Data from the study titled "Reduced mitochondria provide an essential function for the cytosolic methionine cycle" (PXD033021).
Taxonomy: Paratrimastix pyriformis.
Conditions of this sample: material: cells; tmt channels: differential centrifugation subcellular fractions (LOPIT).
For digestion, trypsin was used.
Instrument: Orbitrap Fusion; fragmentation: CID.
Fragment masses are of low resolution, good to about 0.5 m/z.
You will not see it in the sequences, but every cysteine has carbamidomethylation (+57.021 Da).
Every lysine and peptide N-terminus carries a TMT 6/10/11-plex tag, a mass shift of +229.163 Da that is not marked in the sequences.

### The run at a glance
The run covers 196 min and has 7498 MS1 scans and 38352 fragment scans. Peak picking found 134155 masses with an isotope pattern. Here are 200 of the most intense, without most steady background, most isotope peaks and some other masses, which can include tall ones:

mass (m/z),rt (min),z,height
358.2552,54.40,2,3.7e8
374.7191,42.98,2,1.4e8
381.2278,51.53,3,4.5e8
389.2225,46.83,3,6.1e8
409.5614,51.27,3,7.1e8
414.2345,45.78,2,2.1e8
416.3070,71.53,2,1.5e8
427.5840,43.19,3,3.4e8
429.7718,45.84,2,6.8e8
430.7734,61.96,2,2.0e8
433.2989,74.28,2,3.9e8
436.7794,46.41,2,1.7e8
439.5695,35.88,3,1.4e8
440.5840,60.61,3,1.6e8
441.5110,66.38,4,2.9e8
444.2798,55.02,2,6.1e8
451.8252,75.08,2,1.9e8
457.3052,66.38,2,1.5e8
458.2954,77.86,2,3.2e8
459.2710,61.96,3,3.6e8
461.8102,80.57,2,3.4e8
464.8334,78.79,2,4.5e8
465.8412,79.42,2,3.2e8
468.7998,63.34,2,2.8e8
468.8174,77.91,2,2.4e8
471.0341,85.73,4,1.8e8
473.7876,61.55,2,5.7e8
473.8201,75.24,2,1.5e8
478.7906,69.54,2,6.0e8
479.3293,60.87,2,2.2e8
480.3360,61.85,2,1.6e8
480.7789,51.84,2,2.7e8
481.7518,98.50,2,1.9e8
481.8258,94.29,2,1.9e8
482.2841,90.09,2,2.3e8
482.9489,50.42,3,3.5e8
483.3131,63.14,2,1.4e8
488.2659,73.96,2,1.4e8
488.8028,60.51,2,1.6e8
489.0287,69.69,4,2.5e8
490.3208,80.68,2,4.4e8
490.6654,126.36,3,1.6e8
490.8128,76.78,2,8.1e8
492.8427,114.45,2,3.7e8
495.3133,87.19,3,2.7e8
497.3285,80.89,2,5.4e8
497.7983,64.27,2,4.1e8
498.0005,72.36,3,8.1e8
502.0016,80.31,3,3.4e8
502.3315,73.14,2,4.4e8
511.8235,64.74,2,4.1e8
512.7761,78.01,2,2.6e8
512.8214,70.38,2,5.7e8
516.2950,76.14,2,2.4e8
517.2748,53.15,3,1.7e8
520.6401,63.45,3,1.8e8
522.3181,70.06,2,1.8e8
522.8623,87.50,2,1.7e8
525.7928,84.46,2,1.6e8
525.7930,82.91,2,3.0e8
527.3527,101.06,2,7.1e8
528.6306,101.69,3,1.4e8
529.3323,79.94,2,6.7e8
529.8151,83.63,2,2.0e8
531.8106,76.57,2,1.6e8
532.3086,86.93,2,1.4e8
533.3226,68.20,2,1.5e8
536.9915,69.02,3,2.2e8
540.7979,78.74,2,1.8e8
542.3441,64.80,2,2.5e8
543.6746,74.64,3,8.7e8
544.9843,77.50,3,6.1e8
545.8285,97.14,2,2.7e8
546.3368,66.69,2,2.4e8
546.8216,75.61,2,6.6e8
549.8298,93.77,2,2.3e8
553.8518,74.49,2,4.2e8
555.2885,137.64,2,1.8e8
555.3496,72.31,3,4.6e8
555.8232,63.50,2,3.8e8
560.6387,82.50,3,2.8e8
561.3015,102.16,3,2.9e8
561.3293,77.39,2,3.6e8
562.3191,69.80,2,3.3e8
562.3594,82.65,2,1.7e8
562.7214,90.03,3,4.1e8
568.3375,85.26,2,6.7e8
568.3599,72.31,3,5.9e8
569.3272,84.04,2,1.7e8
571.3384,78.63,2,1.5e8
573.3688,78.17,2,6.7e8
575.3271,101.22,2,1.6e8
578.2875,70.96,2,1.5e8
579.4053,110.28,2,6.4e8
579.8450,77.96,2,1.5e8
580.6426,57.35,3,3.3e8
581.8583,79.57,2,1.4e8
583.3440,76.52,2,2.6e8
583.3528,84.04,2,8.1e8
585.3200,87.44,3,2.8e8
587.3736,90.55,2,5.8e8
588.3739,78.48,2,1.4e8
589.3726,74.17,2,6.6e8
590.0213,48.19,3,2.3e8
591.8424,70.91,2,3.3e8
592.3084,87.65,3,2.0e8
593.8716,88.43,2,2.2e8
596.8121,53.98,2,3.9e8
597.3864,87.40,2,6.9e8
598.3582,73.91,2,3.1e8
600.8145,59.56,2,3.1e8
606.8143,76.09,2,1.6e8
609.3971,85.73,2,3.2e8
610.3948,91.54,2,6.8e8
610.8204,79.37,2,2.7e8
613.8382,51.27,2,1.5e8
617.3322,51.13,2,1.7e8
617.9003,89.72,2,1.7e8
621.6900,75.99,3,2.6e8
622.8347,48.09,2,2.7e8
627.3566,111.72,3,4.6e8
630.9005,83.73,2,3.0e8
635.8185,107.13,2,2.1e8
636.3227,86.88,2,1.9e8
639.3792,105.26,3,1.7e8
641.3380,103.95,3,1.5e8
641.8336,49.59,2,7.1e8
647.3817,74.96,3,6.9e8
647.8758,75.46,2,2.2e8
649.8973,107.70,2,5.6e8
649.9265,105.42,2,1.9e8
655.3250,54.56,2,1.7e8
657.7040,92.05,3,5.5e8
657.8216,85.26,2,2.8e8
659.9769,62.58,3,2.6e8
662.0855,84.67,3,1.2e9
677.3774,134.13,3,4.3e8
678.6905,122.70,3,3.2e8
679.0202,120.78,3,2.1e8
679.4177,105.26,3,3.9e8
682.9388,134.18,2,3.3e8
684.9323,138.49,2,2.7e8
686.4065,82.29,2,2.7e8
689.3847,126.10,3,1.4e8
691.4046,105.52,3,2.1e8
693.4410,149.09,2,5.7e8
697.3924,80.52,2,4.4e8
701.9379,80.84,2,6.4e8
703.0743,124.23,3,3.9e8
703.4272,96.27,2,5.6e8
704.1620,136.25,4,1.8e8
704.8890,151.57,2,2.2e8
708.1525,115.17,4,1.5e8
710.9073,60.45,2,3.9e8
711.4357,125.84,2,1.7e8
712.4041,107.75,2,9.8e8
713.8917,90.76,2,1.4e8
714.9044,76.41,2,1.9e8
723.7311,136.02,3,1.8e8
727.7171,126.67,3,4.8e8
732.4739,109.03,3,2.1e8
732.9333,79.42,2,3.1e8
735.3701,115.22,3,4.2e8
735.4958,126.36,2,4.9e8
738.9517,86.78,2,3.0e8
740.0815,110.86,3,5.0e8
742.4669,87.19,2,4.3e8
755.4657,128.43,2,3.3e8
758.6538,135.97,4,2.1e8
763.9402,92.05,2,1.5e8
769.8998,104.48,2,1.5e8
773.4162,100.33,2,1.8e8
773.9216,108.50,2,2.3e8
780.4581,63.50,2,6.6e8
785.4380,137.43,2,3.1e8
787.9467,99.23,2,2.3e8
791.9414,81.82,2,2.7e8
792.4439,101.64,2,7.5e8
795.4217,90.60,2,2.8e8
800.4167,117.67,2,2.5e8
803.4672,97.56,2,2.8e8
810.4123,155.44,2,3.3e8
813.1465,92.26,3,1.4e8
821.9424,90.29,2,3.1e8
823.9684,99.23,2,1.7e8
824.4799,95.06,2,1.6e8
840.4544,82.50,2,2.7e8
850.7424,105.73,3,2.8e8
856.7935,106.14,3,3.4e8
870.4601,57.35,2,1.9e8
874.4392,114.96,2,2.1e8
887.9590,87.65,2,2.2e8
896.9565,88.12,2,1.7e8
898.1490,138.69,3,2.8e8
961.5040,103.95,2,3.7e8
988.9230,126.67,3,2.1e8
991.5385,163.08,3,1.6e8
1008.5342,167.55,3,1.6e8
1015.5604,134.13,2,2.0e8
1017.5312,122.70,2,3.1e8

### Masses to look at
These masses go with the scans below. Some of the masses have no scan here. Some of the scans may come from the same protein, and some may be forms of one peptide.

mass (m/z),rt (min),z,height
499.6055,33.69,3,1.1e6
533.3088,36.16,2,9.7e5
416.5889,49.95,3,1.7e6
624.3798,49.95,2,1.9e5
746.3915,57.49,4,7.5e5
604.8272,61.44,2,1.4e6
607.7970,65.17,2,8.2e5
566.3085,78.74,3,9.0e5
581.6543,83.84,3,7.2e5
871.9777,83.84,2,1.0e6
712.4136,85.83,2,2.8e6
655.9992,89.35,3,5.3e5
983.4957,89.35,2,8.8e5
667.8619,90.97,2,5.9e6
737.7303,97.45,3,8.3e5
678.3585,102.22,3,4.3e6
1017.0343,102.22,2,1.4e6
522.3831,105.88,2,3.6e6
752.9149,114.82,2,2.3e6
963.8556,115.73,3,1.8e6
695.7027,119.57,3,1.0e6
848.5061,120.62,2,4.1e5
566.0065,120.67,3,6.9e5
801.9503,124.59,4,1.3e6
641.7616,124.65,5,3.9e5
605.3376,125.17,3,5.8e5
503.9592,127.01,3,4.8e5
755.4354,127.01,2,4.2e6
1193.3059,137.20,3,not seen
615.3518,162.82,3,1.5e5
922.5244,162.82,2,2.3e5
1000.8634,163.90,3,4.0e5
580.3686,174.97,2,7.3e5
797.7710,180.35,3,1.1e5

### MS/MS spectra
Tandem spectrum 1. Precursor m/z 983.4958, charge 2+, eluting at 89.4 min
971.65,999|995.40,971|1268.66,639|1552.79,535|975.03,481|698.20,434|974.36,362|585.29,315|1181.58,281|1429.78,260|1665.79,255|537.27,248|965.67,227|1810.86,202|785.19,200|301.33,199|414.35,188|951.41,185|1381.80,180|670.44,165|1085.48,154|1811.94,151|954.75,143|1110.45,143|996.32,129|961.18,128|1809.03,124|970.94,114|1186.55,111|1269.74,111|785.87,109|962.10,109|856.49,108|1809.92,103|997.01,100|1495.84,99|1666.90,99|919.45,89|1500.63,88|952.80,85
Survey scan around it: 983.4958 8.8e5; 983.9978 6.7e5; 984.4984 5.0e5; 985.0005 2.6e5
Marked peaks:
971.65,b8
995.40,y9
1268.66,y12
1552.79,y15
698.20,b5
974.36,prec-H2O 2+
585.29,b4
1181.58,y11
1429.78,b12
1665.79,y16
537.27,y5
301.33,b1
414.35,b2
1381.80,y13
670.44,a5
1085.48,b9
1110.45,y10
996.32,y9 13C
1186.55,b10
1269.74,y12 13C
856.49,b7
1495.84,y14
1666.90,y16 13C
1500.63,b13
Rank 1: AIGNLSADNTNEASFGR [almost certain, 99%]
From: Protein kinase domain-containing protein (PAPYR_10027, A0ABQ8U6Y4)

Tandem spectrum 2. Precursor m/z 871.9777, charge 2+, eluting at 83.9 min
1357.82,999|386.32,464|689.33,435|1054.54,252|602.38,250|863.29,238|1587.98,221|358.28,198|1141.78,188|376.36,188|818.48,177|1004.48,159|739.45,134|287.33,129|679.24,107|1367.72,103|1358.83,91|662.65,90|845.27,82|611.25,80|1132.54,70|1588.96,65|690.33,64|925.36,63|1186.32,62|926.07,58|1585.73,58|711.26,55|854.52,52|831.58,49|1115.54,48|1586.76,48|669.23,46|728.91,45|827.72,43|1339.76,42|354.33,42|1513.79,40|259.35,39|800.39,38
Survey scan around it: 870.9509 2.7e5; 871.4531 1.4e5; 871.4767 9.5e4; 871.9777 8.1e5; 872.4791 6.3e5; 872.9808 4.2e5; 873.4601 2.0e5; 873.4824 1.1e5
Marked peaks:
1357.82,y9
386.32,b2
689.33,y4
1054.54,b7
602.38,y3
863.29,prec-H2O 2+
358.28,a2 or y1-H2O
1141.78,b8
376.36,y1
818.48,y5
1004.48,y6
739.45,b5
287.33,b1
679.24,y9 2+
1367.72,b10
1358.83,y9 13C
611.25,b4
1132.54,y7
690.33,y4 13C
925.36,b6
1115.54,y7-NH3
728.91,y10 2+
259.35,a1
800.39,y5-H2O
Rank 1: GVPQQWESPEK [almost certain, 99%]
From: Ferritin (PAPYR_2991, A0ABQ8UNK0)

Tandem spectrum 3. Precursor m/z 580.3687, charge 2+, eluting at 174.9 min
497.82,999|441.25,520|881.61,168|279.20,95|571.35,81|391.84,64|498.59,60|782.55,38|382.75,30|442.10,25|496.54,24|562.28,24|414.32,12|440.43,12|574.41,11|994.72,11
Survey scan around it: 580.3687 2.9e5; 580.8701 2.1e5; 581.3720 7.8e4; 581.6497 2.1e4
Marked peaks: no ion series assigned
Rank 1: unassigned

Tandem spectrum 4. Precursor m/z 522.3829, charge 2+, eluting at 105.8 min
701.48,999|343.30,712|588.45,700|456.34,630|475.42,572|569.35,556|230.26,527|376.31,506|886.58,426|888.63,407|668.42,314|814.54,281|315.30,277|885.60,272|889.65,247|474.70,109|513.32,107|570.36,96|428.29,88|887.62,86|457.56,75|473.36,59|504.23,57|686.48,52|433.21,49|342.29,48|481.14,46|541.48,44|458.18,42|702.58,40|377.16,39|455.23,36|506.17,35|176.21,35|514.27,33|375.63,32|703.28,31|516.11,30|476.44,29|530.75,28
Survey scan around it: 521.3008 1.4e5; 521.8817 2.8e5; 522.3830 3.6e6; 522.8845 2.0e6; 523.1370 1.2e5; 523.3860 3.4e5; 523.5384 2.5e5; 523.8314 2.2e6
Marked peaks: no ion series assigned
Rank 1: no peptide assigned

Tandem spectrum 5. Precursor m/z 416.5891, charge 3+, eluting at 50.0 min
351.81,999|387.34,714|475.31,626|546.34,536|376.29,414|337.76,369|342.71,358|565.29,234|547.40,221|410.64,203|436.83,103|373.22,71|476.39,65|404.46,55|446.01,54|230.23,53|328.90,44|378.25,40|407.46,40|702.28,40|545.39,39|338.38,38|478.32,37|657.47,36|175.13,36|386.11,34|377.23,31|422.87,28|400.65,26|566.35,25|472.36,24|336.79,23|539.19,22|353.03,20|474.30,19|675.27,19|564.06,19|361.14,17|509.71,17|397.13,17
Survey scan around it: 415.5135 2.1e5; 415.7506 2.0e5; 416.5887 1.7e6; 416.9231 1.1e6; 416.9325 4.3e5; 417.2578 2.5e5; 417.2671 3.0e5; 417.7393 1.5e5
Marked peaks:
351.81,b4 2+
387.34,b5 2+
475.31,y2
546.34,y3
376.29,y1
342.71,y4 2+ or b4-H2O 2+
565.29,b3
547.40,y3 13C
410.64,prec-H2O 3+
436.83,b6 2+
476.39,y2 13C
702.28,b4
478.32,b2
377.23,y1 13C
566.35,b3 13C
Rank 1: TFSHAVK [highly likely, 85%] or anything else [less likely, 15%]
From: UPF0160 protein C27H6.8 (PAPYR_5828, A0ABQ8UJ46)

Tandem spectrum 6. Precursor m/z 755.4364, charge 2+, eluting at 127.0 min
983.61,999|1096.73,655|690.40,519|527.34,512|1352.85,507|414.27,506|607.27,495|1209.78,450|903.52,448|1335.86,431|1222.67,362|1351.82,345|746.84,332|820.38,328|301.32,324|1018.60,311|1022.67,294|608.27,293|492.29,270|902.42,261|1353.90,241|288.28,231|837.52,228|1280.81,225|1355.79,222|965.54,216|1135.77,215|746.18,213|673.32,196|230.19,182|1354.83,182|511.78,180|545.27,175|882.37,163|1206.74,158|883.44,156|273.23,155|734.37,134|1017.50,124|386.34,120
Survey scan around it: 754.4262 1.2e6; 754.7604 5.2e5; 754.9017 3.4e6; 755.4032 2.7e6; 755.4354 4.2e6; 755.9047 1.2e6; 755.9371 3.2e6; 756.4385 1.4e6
Marked peaks:
983.61,y8
1096.73,y9
690.40,b4
527.34,b3
414.27,b2
1209.78,y10
1335.86,b10
746.84,prec-H2O 2+
820.38,y7
301.32,b1
1022.67,b7
492.29,y8 2+
837.52,b5
965.54,b6 or y8-H2O
1135.77,b8
673.32,y6
545.27,y5
1206.74,b9
273.23,a1 or y5 2+
386.34,a2
Rank 1: ALLYFQGLAER [almost certain, 99%]
From: C2 domain-containing protein (PAPYR_7348, A0ABQ8UD42)

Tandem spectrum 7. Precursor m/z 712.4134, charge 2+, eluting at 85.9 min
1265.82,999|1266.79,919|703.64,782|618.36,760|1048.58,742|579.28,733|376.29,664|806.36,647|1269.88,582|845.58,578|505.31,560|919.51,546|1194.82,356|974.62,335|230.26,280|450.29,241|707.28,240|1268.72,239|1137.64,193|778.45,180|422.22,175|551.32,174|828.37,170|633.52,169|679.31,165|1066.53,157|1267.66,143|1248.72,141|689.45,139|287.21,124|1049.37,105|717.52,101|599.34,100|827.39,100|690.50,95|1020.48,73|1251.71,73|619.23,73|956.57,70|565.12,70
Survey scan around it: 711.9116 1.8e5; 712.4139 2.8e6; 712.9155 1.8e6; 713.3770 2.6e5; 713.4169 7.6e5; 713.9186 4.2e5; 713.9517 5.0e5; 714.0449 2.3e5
Marked peaks:
703.64,prec-H2O 2+
618.36,y3
1048.58,b7
579.28,b3
376.29,y1
806.36,b5
845.58,y5
505.31,y2
919.51,b6
974.62,y6
450.29,b2
707.28,b4
1137.64,y7
778.45,a5
422.22,a2
551.32,a3
689.45,b4-H2O
287.21,b1
717.52,y4
1020.48,a7
619.23,y3 13C
956.57,y6-H2O
Rank 1: GYEQVLEK [almost certain, 99%]
From: Uncharacterized protein (PAPYR_10427, A0ABQ8U616)

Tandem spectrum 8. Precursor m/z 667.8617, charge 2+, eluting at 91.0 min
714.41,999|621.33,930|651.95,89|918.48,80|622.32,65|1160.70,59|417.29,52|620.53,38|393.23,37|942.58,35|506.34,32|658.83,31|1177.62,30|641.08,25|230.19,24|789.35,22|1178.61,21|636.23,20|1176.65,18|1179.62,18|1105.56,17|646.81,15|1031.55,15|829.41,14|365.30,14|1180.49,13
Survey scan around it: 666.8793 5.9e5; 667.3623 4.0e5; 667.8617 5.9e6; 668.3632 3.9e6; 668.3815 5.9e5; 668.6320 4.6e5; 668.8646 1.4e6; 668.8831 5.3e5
Marked peaks:
714.41,y6
621.33,b3
918.48,b6
622.32,b3 13C
1160.70,b8
417.29,y3
393.23,b1
942.58,y8
506.34,b2
658.83,prec-H2O 2+
789.35,b5
1031.55,b7
829.41,y7
365.30,a1
Rank 1: YIDPAEIER [almost certain, 99%]
From: C2 domain-containing protein (PAPYR_7348, A0ABQ8UD42)

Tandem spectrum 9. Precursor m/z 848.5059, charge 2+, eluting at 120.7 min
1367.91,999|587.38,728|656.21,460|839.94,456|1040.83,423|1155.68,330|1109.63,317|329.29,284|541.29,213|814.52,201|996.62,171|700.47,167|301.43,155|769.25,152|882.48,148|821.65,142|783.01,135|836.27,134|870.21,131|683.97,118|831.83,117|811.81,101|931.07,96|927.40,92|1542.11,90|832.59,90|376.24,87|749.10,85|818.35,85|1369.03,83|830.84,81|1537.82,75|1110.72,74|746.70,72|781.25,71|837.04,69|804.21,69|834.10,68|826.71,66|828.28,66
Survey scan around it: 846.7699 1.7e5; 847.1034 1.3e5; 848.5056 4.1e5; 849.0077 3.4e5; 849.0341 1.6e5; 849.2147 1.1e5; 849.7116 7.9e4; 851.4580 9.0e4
Marked peaks:
1367.91,y10
587.38,y3
656.21,b4
1040.83,y7
1155.68,y8
1109.63,b8
329.29,b1
541.29,b3
814.52,y5
996.62,b7
700.47,y4
882.48,b6
376.24,y1
1369.03,y10 13C
1110.72,b8 13C
Rank 1: VPDDLINLPNK [almost certain, 99%]
From: DUF1648 domain-containing protein (PAPYR_4800, A0ABQ8UJ57)

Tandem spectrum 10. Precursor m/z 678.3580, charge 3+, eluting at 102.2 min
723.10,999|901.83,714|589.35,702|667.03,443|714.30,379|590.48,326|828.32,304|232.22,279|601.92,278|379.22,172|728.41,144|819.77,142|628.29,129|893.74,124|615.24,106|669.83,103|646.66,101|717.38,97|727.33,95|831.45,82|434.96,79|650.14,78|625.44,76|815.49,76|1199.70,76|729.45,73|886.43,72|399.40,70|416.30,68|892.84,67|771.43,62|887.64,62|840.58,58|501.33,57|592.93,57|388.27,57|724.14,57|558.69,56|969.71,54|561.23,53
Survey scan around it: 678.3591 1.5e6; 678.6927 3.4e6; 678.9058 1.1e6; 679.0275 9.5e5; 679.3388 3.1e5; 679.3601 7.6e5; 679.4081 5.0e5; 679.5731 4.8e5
Marked peaks:
723.10,b12 2+
901.83,b15 2+
589.35,y5
590.48,y5 13C
828.32,b14 2+
232.22,y2
601.92,b10 2+
379.22,y3
728.41,b5
615.24,b4
717.38,y6
831.45,y7
815.49,b6
729.45,b5 13C
886.43,b7
416.30,y7 2+
771.43,b13 2+
501.33,b3
592.93,b10-H2O 2+
Rank 1: AISNLSADNSNQPLFGR [almost certain, 99%]
From: Protein kinase domain-containing protein (PAPYR_10027, A0ABQ8U6Y4)

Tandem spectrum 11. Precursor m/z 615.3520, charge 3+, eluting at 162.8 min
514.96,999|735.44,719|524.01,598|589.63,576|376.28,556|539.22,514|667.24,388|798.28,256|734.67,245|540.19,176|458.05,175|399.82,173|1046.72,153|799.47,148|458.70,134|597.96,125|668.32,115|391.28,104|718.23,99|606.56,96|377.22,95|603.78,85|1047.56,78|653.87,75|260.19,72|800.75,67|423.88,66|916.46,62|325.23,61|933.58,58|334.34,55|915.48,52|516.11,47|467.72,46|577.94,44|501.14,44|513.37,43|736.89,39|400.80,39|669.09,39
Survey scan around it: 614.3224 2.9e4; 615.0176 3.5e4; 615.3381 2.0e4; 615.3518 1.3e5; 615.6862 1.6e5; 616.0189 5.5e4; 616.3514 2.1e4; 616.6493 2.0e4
Marked peaks:
514.96,b7-H2O 2+
524.01,b7 2+
589.63,b8 2+
376.28,y1
539.22,y2
667.24,y3
798.28,y4
734.67,b10 2+
540.19,y2 13C
458.05,b2 or b6-H2O 2+
399.82,y4 2+
1046.72,b7
799.47,y4 13C
668.32,y3 13C
718.23,b4
377.22,y1 13C
1047.56,b7 13C
423.88,b5 2+
916.46,b6-NH3
933.58,b6
334.34,y3 2+
915.48,b6-H2O
Rank 1: LDFIQSIMQYK [almost certain, 99%]
From: Spindle assembly abnormal protein 6 (PAPYR_1052, A0ABQ8UTF6)

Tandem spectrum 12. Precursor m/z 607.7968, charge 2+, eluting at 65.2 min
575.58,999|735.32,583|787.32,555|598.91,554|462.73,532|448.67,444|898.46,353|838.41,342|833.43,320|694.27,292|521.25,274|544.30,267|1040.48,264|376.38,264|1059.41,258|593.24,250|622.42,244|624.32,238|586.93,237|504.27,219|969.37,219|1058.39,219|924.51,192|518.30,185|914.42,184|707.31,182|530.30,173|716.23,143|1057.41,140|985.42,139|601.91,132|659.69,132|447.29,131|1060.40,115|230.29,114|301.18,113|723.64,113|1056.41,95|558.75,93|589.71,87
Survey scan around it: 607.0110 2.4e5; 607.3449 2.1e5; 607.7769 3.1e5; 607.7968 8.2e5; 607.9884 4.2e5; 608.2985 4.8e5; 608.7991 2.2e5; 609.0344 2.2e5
Marked peaks:
598.91,prec-H2O 2+
838.41,b5
1040.48,b7
376.38,y6 2+
593.24,b3
622.42,y5
969.37,b6
914.42,y7
707.31,b4
301.18,b1
Rank 1: AYENMMAR [almost certain, 99%]
From: Tetratricopeptide repeat protein 27 (PAPYR_2013, A0ABQ8UQM0)

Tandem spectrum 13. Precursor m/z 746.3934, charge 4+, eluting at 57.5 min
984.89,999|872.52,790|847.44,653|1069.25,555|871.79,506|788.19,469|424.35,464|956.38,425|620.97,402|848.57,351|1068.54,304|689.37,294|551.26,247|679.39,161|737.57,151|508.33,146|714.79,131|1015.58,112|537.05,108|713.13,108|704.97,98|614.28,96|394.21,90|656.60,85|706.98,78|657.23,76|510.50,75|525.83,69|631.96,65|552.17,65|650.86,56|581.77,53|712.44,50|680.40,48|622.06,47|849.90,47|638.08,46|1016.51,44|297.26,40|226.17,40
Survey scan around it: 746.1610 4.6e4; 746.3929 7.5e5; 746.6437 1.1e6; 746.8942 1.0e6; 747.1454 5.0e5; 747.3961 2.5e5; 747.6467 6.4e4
Marked peaks:
984.89,b18 2+
847.44,y9
871.79,b15 2+
788.19,b13 2+
424.35,y9 2+
956.38,b17 2+
620.97,y14 2+
848.57,y9 13C
1068.54,b20 2+
551.26,y5
679.39,y7
737.57,b12 2+
508.33,y11 2+
1015.58,y11
537.05,y12 2+
704.97,y16 2+
656.60,y15 2+
510.50,b8 2+
552.17,y5 13C
680.40,y7 13C
1016.51,y11 13C
Rank 1: SSGYRPAAPQTQTPAPAGPAPAGAPAAHR [highly likely, 90%]
From: Exonuclease 1 (PAPYR_737, A0ABQ8UWA4)

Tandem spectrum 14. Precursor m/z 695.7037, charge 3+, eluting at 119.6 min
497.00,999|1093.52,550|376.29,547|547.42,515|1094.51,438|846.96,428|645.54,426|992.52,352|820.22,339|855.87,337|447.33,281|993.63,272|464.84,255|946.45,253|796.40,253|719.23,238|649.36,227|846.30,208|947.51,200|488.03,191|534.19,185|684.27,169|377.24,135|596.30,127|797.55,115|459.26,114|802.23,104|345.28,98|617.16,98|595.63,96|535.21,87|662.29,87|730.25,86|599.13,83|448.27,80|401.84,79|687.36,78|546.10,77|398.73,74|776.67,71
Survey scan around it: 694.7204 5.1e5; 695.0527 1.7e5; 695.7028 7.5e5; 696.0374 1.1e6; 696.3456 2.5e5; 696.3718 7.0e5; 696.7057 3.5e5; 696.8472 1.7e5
Marked peaks:
497.00,y7 2+
1093.52,b8
376.29,y1
547.42,b8 2+
1094.51,b8 13C
645.54,b10 2+
992.52,y7
820.22,b13 2+
855.87,b14 2+
447.33,y2
993.63,y7 13C
464.84,b7-H2O 2+
946.45,b7
796.40,y5
719.23,b11 2+
649.36,y4
846.30,b14-H2O 2+
534.19,y3
377.24,y1 13C
596.30,b9 2+
797.55,y5 13C
535.21,y3 13C
599.13,y9 2+
401.84,b5 2+
398.73,y5 2+
776.67,b12 2+
Rank 1: SQDIESGFPVFDSAK [almost certain, 99%]
From: Flavodoxin-ferredoxin fusion protein (PAPYR_13542, A0ABQ8UFS8)

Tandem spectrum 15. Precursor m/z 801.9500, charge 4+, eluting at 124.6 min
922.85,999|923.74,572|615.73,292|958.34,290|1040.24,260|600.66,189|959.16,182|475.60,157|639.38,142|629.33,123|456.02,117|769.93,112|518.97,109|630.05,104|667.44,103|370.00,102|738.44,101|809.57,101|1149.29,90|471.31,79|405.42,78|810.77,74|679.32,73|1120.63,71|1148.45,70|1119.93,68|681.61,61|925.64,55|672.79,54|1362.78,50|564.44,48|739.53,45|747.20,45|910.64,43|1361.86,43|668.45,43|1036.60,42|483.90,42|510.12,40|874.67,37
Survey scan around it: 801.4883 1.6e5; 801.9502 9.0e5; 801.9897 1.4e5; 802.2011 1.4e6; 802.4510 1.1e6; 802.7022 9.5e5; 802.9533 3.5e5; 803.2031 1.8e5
Marked peaks:
922.85,y14 2+
615.73,y14 3+
958.34,y15 2+
639.38,y15 3+ or a5
629.33,y9 2+
456.02,b8 2+
667.44,b5
370.00,b6 2+
738.44,b6
809.57,b7
471.31,b3
1148.45,y18 2+
1119.93,y17 2+
739.53,b6 13C
910.64,b8
1361.86,b12
668.45,b5 13C
Rank 1: GALPVAATGCYAPENFVPLLPAKPHR [highly likely, 90%]
From: Flavodoxin-ferredoxin fusion protein (PAPYR_13542, A0ABQ8UFS8)

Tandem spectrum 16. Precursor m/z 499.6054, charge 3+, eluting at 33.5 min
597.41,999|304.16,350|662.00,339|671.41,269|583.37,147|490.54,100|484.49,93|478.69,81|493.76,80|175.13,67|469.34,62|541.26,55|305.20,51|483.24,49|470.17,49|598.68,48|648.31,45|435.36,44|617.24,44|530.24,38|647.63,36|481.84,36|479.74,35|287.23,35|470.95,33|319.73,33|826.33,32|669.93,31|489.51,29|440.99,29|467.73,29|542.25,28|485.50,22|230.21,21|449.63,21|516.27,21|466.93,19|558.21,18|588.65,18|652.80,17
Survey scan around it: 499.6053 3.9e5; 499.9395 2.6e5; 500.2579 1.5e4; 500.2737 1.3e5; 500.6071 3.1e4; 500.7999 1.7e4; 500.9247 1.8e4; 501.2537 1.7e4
Marked peaks:
597.41,b9 2+
304.16,y2
662.00,b10 2+
484.49,b7 2+
493.76,prec-H2O 3+
175.13,y1
541.26,b3-NH3
617.24,y5
530.24,y4
440.99,b6 2+
Rank 1: ATRPPQSPEER [more likely than not, 75%] or anything else [less likely, 25%]
From: Protein kinase domain-containing protein (PAPYR_10027, A0ABQ8U6Y4), if the peptide is right

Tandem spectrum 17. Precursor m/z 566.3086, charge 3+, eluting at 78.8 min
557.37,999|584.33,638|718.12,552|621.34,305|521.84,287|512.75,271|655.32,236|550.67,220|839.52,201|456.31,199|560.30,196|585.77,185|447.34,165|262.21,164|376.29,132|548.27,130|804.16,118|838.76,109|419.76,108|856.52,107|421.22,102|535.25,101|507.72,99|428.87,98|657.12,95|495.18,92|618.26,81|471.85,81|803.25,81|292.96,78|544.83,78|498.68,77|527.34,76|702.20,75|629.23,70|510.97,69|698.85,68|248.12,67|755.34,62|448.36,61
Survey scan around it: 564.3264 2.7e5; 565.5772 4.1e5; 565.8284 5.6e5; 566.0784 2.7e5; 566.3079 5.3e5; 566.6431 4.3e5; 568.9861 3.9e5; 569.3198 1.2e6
Marked peaks:
557.37,b8 2+
584.33,y6
621.34,b10 2+
521.84,b7 2+
512.75,b7-H2O 2+
655.32,y7
456.31,y4
585.77,b9 2+
548.27,b8-H2O 2+
856.52,b6
421.22,y8 2+
428.87,b6 2+
495.18,b3
471.85,y9 2+
292.96,y6 2+
527.34,y5
248.12,b3 2+
755.34,b5
Rank 1: HGAPYTWAGAPLAR [almost certain, 99%]
From: Phospholipase B-like (PAPYR_3285, A0ABQ8UTF2)

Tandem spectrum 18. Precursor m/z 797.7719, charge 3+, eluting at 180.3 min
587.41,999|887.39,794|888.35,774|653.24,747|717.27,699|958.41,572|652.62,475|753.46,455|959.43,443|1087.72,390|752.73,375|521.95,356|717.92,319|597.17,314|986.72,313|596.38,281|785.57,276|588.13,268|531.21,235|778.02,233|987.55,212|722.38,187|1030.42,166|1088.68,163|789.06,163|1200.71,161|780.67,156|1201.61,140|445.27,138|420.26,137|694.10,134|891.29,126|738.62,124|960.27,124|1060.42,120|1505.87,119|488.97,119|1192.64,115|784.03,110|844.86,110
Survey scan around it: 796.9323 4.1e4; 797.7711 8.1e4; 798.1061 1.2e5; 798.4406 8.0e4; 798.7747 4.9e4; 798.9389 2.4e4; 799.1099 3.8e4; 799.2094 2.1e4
Marked peaks:
887.39,y8
653.24,b10 2+
717.27,b11 2+
958.41,y9
959.43,y9 13C
1087.72,y10
752.73,b12 2+
986.72,b16 2+
596.38,b9 2+
778.02,y15-H2O 2+
1030.42,b17 2+
1088.68,y10 13C
1200.71,y11
1201.61,y11 13C
420.26,y4
1060.42,b8-H2O
Rank 1: TLIDFASTLIEAPEQLSTGR [highly likely, 90%]
From: HAUS augmin-like complex subunit 7 (PAPYR_2992, A0ABQ8UVI0)

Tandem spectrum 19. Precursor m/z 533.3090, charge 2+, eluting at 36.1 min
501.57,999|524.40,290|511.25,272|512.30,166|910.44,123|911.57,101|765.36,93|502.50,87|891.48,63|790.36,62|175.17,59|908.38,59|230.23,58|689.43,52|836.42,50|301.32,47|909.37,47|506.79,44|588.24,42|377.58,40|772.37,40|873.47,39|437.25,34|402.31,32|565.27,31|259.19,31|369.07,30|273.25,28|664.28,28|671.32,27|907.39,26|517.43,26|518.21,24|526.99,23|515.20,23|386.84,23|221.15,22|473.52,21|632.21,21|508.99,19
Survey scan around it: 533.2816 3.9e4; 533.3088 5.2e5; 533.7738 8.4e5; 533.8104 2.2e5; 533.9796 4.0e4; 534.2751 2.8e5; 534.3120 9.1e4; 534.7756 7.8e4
Marked peaks:
501.57,b3
524.40,prec-H2O 2+
765.36,y7
502.50,b3 13C
891.48,b7
790.36,b6
175.17,y1
689.43,b5
301.32,b1
588.24,b4
772.37,b6-H2O
873.47,b7-H2O
402.31,b2
565.27,y5
259.19,y2-NH3
273.25,a1
664.28,y6
671.32,b5-H2O
Rank 1: ATVSTTTR [almost certain, 99%]
From: Exonuclease 1 (PAPYR_737, A0ABQ8UWA4)

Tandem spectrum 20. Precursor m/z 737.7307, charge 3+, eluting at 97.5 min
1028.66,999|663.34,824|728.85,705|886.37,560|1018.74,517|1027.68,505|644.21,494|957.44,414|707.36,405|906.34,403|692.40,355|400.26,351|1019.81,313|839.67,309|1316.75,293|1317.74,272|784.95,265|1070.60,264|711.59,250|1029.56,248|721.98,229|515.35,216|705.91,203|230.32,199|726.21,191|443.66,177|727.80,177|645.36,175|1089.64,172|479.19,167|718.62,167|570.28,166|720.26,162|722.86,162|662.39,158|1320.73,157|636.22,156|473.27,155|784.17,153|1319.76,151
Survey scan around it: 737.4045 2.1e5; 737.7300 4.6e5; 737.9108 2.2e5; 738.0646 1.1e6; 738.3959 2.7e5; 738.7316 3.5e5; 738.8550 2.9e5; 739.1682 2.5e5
Marked peaks:
663.34,y12 2+
886.37,b6
1018.74,b17 2+
644.21,b4
957.44,b7
906.34,b15 2+
400.26,y3
1070.60,b8
515.35,b3
443.66,b6 2+
727.80,y13 2+
645.36,b4 13C
479.19,b7 2+
784.17,y14 2+
Rank 1: GVEEIEALCASAPVRPQR [highly likely, 90%]
From: Glucokinase regulatory protein (PAPYR_9112, A0ABQ8UCW1)

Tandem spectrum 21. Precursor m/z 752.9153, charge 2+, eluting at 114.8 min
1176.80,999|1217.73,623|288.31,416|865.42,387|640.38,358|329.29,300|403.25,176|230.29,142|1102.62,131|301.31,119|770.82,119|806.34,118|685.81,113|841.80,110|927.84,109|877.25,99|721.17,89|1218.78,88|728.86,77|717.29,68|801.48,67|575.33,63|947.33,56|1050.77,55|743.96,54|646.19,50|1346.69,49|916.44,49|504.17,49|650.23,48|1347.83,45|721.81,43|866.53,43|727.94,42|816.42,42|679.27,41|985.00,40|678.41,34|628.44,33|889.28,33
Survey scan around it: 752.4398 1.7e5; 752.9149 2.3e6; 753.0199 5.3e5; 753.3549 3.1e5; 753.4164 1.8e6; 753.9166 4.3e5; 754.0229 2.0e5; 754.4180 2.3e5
Marked peaks:
1176.80,y10
1217.73,b9
288.31,y2
865.42,y7
640.38,b4
329.29,b1
403.25,y3
1102.62,b8
301.31,a1
1218.78,b9 13C
743.96,prec-H2O 2+
916.44,b6
866.53,y7 13C
Rank 1: VPVDLYADDLR [almost certain, 99%]
From: Phospholipase B-like (PAPYR_3285, A0ABQ8UTF2)

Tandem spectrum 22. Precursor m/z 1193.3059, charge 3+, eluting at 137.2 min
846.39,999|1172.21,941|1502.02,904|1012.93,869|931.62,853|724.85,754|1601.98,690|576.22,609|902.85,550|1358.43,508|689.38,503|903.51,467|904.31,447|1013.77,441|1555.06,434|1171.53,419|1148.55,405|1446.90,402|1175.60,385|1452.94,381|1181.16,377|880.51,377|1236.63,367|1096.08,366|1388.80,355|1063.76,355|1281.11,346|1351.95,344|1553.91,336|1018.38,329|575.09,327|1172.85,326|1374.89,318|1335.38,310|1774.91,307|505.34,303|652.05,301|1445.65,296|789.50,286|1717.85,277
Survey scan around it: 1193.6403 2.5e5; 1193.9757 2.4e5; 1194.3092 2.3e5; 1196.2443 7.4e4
Marked peaks:
846.39,b12 2+
1502.02,b24 2+
1012.93,b15 2+
931.62,y6 or b14 2+
724.85,b10 2+
1601.98,b26 2+
576.22,y3
902.85,b13 2+
689.38,y4
1171.53,b18 2+
1148.55,b6
1452.94,y11
1236.63,y9
1388.80,b22 2+
1063.76,b16 2+
1281.11,b20 2+
1553.91,y12
1018.38,y7
575.09,b6 2+
505.34,y2
1445.65,b23 2+
Rank 1: KPVFAFATAGQDLGYTTDAM[+15.9949]SEILAEK [almost certain, 99%]
From: Flavodoxin-ferredoxin fusion protein (PAPYR_13542, A0ABQ8UFS8)

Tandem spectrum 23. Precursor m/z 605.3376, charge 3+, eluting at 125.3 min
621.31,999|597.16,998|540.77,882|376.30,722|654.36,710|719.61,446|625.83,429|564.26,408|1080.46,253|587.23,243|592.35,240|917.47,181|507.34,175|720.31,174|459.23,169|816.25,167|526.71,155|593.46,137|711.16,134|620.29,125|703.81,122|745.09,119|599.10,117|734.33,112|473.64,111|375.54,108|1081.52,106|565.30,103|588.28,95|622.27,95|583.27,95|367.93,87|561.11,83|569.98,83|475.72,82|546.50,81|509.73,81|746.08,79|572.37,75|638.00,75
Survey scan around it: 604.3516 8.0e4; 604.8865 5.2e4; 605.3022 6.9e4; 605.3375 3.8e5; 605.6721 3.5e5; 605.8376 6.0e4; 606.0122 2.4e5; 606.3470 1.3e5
Marked peaks:
621.31,y4
597.16,b9 2+
540.77,b8 2+
376.30,y1
654.36,b11 2+
719.61,b12 2+
625.83,b10 2+
564.26,y3
1080.46,b8
917.47,b7
507.34,y2
459.23,b7 2+
620.29,y10 2+
734.33,y5
1081.52,b8 13C
565.30,y3 13C
622.27,y4 13C
367.93,y5 2+
Rank 1: MITAVDGYIGGMK [almost certain, 99%]
From: Ferritin (PAPYR_2991, A0ABQ8UNK0)

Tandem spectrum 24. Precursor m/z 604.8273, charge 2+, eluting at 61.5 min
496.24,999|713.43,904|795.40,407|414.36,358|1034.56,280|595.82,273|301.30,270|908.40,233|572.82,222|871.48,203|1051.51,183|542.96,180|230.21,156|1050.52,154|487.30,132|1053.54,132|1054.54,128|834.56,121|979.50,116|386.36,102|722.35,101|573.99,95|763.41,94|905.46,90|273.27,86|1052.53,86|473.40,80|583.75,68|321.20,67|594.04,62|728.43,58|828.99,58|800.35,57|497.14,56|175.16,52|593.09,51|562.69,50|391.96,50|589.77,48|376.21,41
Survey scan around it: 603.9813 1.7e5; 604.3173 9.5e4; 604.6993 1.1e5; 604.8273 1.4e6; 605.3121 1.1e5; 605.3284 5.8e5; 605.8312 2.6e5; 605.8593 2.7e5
Marked peaks:
496.24,y4
713.43,b5
795.40,y7
414.36,b2
1034.56,b8
595.82,prec-H2O 2+
301.30,b1
908.40,y8
871.48,b7
386.36,a2
273.27,a1
321.20,y2-NH3
800.35,b6
497.14,y4 13C
175.16,y1
Rank 1: ALPSDSAYR [highly likely, 90%]

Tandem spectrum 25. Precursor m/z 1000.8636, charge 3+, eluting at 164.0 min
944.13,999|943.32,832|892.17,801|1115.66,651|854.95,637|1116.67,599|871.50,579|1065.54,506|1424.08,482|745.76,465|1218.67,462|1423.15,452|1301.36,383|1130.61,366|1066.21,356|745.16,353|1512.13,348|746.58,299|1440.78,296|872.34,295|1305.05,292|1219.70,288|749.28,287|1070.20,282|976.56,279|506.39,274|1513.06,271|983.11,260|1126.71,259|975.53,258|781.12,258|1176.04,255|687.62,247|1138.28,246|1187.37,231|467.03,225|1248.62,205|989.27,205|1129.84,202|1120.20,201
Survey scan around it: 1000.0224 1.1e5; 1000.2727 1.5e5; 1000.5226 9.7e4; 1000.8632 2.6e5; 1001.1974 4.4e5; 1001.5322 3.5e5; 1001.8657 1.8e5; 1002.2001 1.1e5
Marked peaks:
943.32,b15 2+
892.17,y15 2+
1115.66,y9
871.50,y7
1065.54,b17 2+
1218.67,b9
1440.78,y12
872.34,y7 13C
1305.05,y23 2+
1219.70,b9 13C
749.28,b4
1070.20,y19 2+
506.39,b2
1126.71,y20 2+
975.53,b6
781.12,b12 2+
1248.62,y22 2+
1129.84,b18 2+
Rank 1: YLNELLGADRDAPLDEDELVELLR [almost certain, 99%]
From: carnosine N-methyltransferase (PAPYR_9280, A0ABQ8UEG2)

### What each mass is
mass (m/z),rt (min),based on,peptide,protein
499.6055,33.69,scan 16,ATRPPQSPEER (uncertain),"Protein kinase domain-containing protein (A0ABQ8U6Y4), if the peptide is right"
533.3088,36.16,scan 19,ATVSTTTR,Exonuclease 1 (A0ABQ8UWA4)
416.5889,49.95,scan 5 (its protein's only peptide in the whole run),TFSHAVK,UPF0160 protein C27H6.8 (A0ABQ8UJ46) (rests on one peptide)
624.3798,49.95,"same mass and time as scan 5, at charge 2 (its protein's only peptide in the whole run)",TFSHAVK,UPF0160 protein C27H6.8 (A0ABQ8UJ46) (rests on one peptide)
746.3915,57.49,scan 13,SSGYRPAAPQTQTPAPAGPAPAGAPAAHR,Exonuclease 1 (A0ABQ8UWA4)
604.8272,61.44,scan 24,ALPSDSAYR,-
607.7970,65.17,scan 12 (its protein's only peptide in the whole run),AYENMMAR,Tetratricopeptide repeat protein 27 (A0ABQ8UQM0) (rests on one peptide)
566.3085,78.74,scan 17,HGAPYTWAGAPLAR,Phospholipase B-like (A0ABQ8UTF2)
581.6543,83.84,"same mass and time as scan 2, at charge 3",GVPQQWESPEK,Ferritin (A0ABQ8UNK0)
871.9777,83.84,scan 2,GVPQQWESPEK,Ferritin (A0ABQ8UNK0)
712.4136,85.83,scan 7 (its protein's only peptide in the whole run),GYEQVLEK,Uncharacterized protein (A0ABQ8U616) (rests on one peptide)
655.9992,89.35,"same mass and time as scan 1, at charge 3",AIGNLSADNTNEASFGR,Protein kinase domain-containing protein (A0ABQ8U6Y4)
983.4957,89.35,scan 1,AIGNLSADNTNEASFGR,Protein kinase domain-containing protein (A0ABQ8U6Y4)
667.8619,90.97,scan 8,YIDPAEIER,C2 domain-containing protein (A0ABQ8UD42)
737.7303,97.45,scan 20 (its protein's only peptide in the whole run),GVEEIEALCASAPVRPQR,Glucokinase regulatory protein (A0ABQ8UCW1) (rests on one peptide)
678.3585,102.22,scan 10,AISNLSADNSNQPLFGR,Protein kinase domain-containing protein (A0ABQ8U6Y4)
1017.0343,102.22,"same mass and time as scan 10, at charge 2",AISNLSADNSNQPLFGR,Protein kinase domain-containing protein (A0ABQ8U6Y4)
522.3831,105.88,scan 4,no label,-
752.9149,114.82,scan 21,VPVDLYADDLR,Phospholipase B-like (A0ABQ8UTF2)
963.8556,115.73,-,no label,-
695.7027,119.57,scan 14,SQDIESGFPVFDSAK,Flavodoxin-ferredoxin fusion protein (A0ABQ8UFS8)
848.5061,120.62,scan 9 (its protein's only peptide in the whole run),VPDDLINLPNK,DUF1648 domain-containing protein (A0ABQ8UJ57) (rests on one peptide)
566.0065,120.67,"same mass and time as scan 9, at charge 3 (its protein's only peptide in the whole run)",VPDDLINLPNK,DUF1648 domain-containing protein (A0ABQ8UJ57) (rests on one peptide)
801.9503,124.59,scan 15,GALPVAATGCYAPENFVPLLPAKPHR,Flavodoxin-ferredoxin fusion protein (A0ABQ8UFS8)
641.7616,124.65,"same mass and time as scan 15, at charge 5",GALPVAATGCYAPENFVPLLPAKPHR,Flavodoxin-ferredoxin fusion protein (A0ABQ8UFS8)
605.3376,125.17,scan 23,MITAVDGYIGGMK,Ferritin (A0ABQ8UNK0)
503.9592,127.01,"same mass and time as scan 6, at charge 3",ALLYFQGLAER,C2 domain-containing protein (A0ABQ8UD42)
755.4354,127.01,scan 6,ALLYFQGLAER,C2 domain-containing protein (A0ABQ8UD42)
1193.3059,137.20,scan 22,KPVFAFATAGQDLGYTTDAM[+15.9949]SEILAEK,Flavodoxin-ferredoxin fusion protein (A0ABQ8UFS8)
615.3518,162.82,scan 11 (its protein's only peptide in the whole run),LDFIQSIMQYK,Spindle assembly abnormal protein 6 (A0ABQ8UTF6) (rests on one peptide)
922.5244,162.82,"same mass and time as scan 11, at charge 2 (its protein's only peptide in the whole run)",LDFIQSIMQYK,Spindle assembly abnormal protein 6 (A0ABQ8UTF6) (rests on one peptide)
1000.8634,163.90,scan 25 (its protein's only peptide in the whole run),YLNELLGADRDAPLDEDELVELLR,carnosine N-methyltransferase (A0ABQ8UEG2) (rests on one peptide)
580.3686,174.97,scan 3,no label,-
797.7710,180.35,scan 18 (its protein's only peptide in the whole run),TLIDFASTLIEAPEQLSTGR,HAUS augmin-like complex subunit 7 (A0ABQ8UVI0) (rests on one peptide)

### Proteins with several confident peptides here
- Scans 1 and 10: 2 peptides of Protein kinase domain-containing protein (PAPYR_10027, A0ABQ8U6Y4). These scans cover residues 1271-1287 and 1318-1334 of its 1685 residues. Scan 16 may belong here too.
- Scans 2 and 23: 2 peptides of Ferritin (PAPYR_2991, A0ABQ8UNK0). These scans cover residues 79-89 and 154-166 of its 166 residues.
- Scans 6 and 8: 2 peptides of C2 domain-containing protein (PAPYR_7348, A0ABQ8UD42). These scans cover residues 111-119 and 462-472 of its 815 residues.
- Scans 13 and 19: 2 peptides of Exonuclease 1 (PAPYR_737, A0ABQ8UWA4). These scans cover residues 1069-1076 and 1443-1471 of its 2106 residues.
- Scans 14, 15 and 22: 3 peptides of Flavodoxin-ferredoxin fusion protein (PAPYR_13542, A0ABQ8UFS8). These scans cover residues 89-141 and 218-232 of its 322 residues.
- Scans 17 and 21: 2 peptides of Phospholipase B-like (PAPYR_3285, A0ABQ8UTF2). These scans cover residues 352-362 and 478-491 of its 610 residues.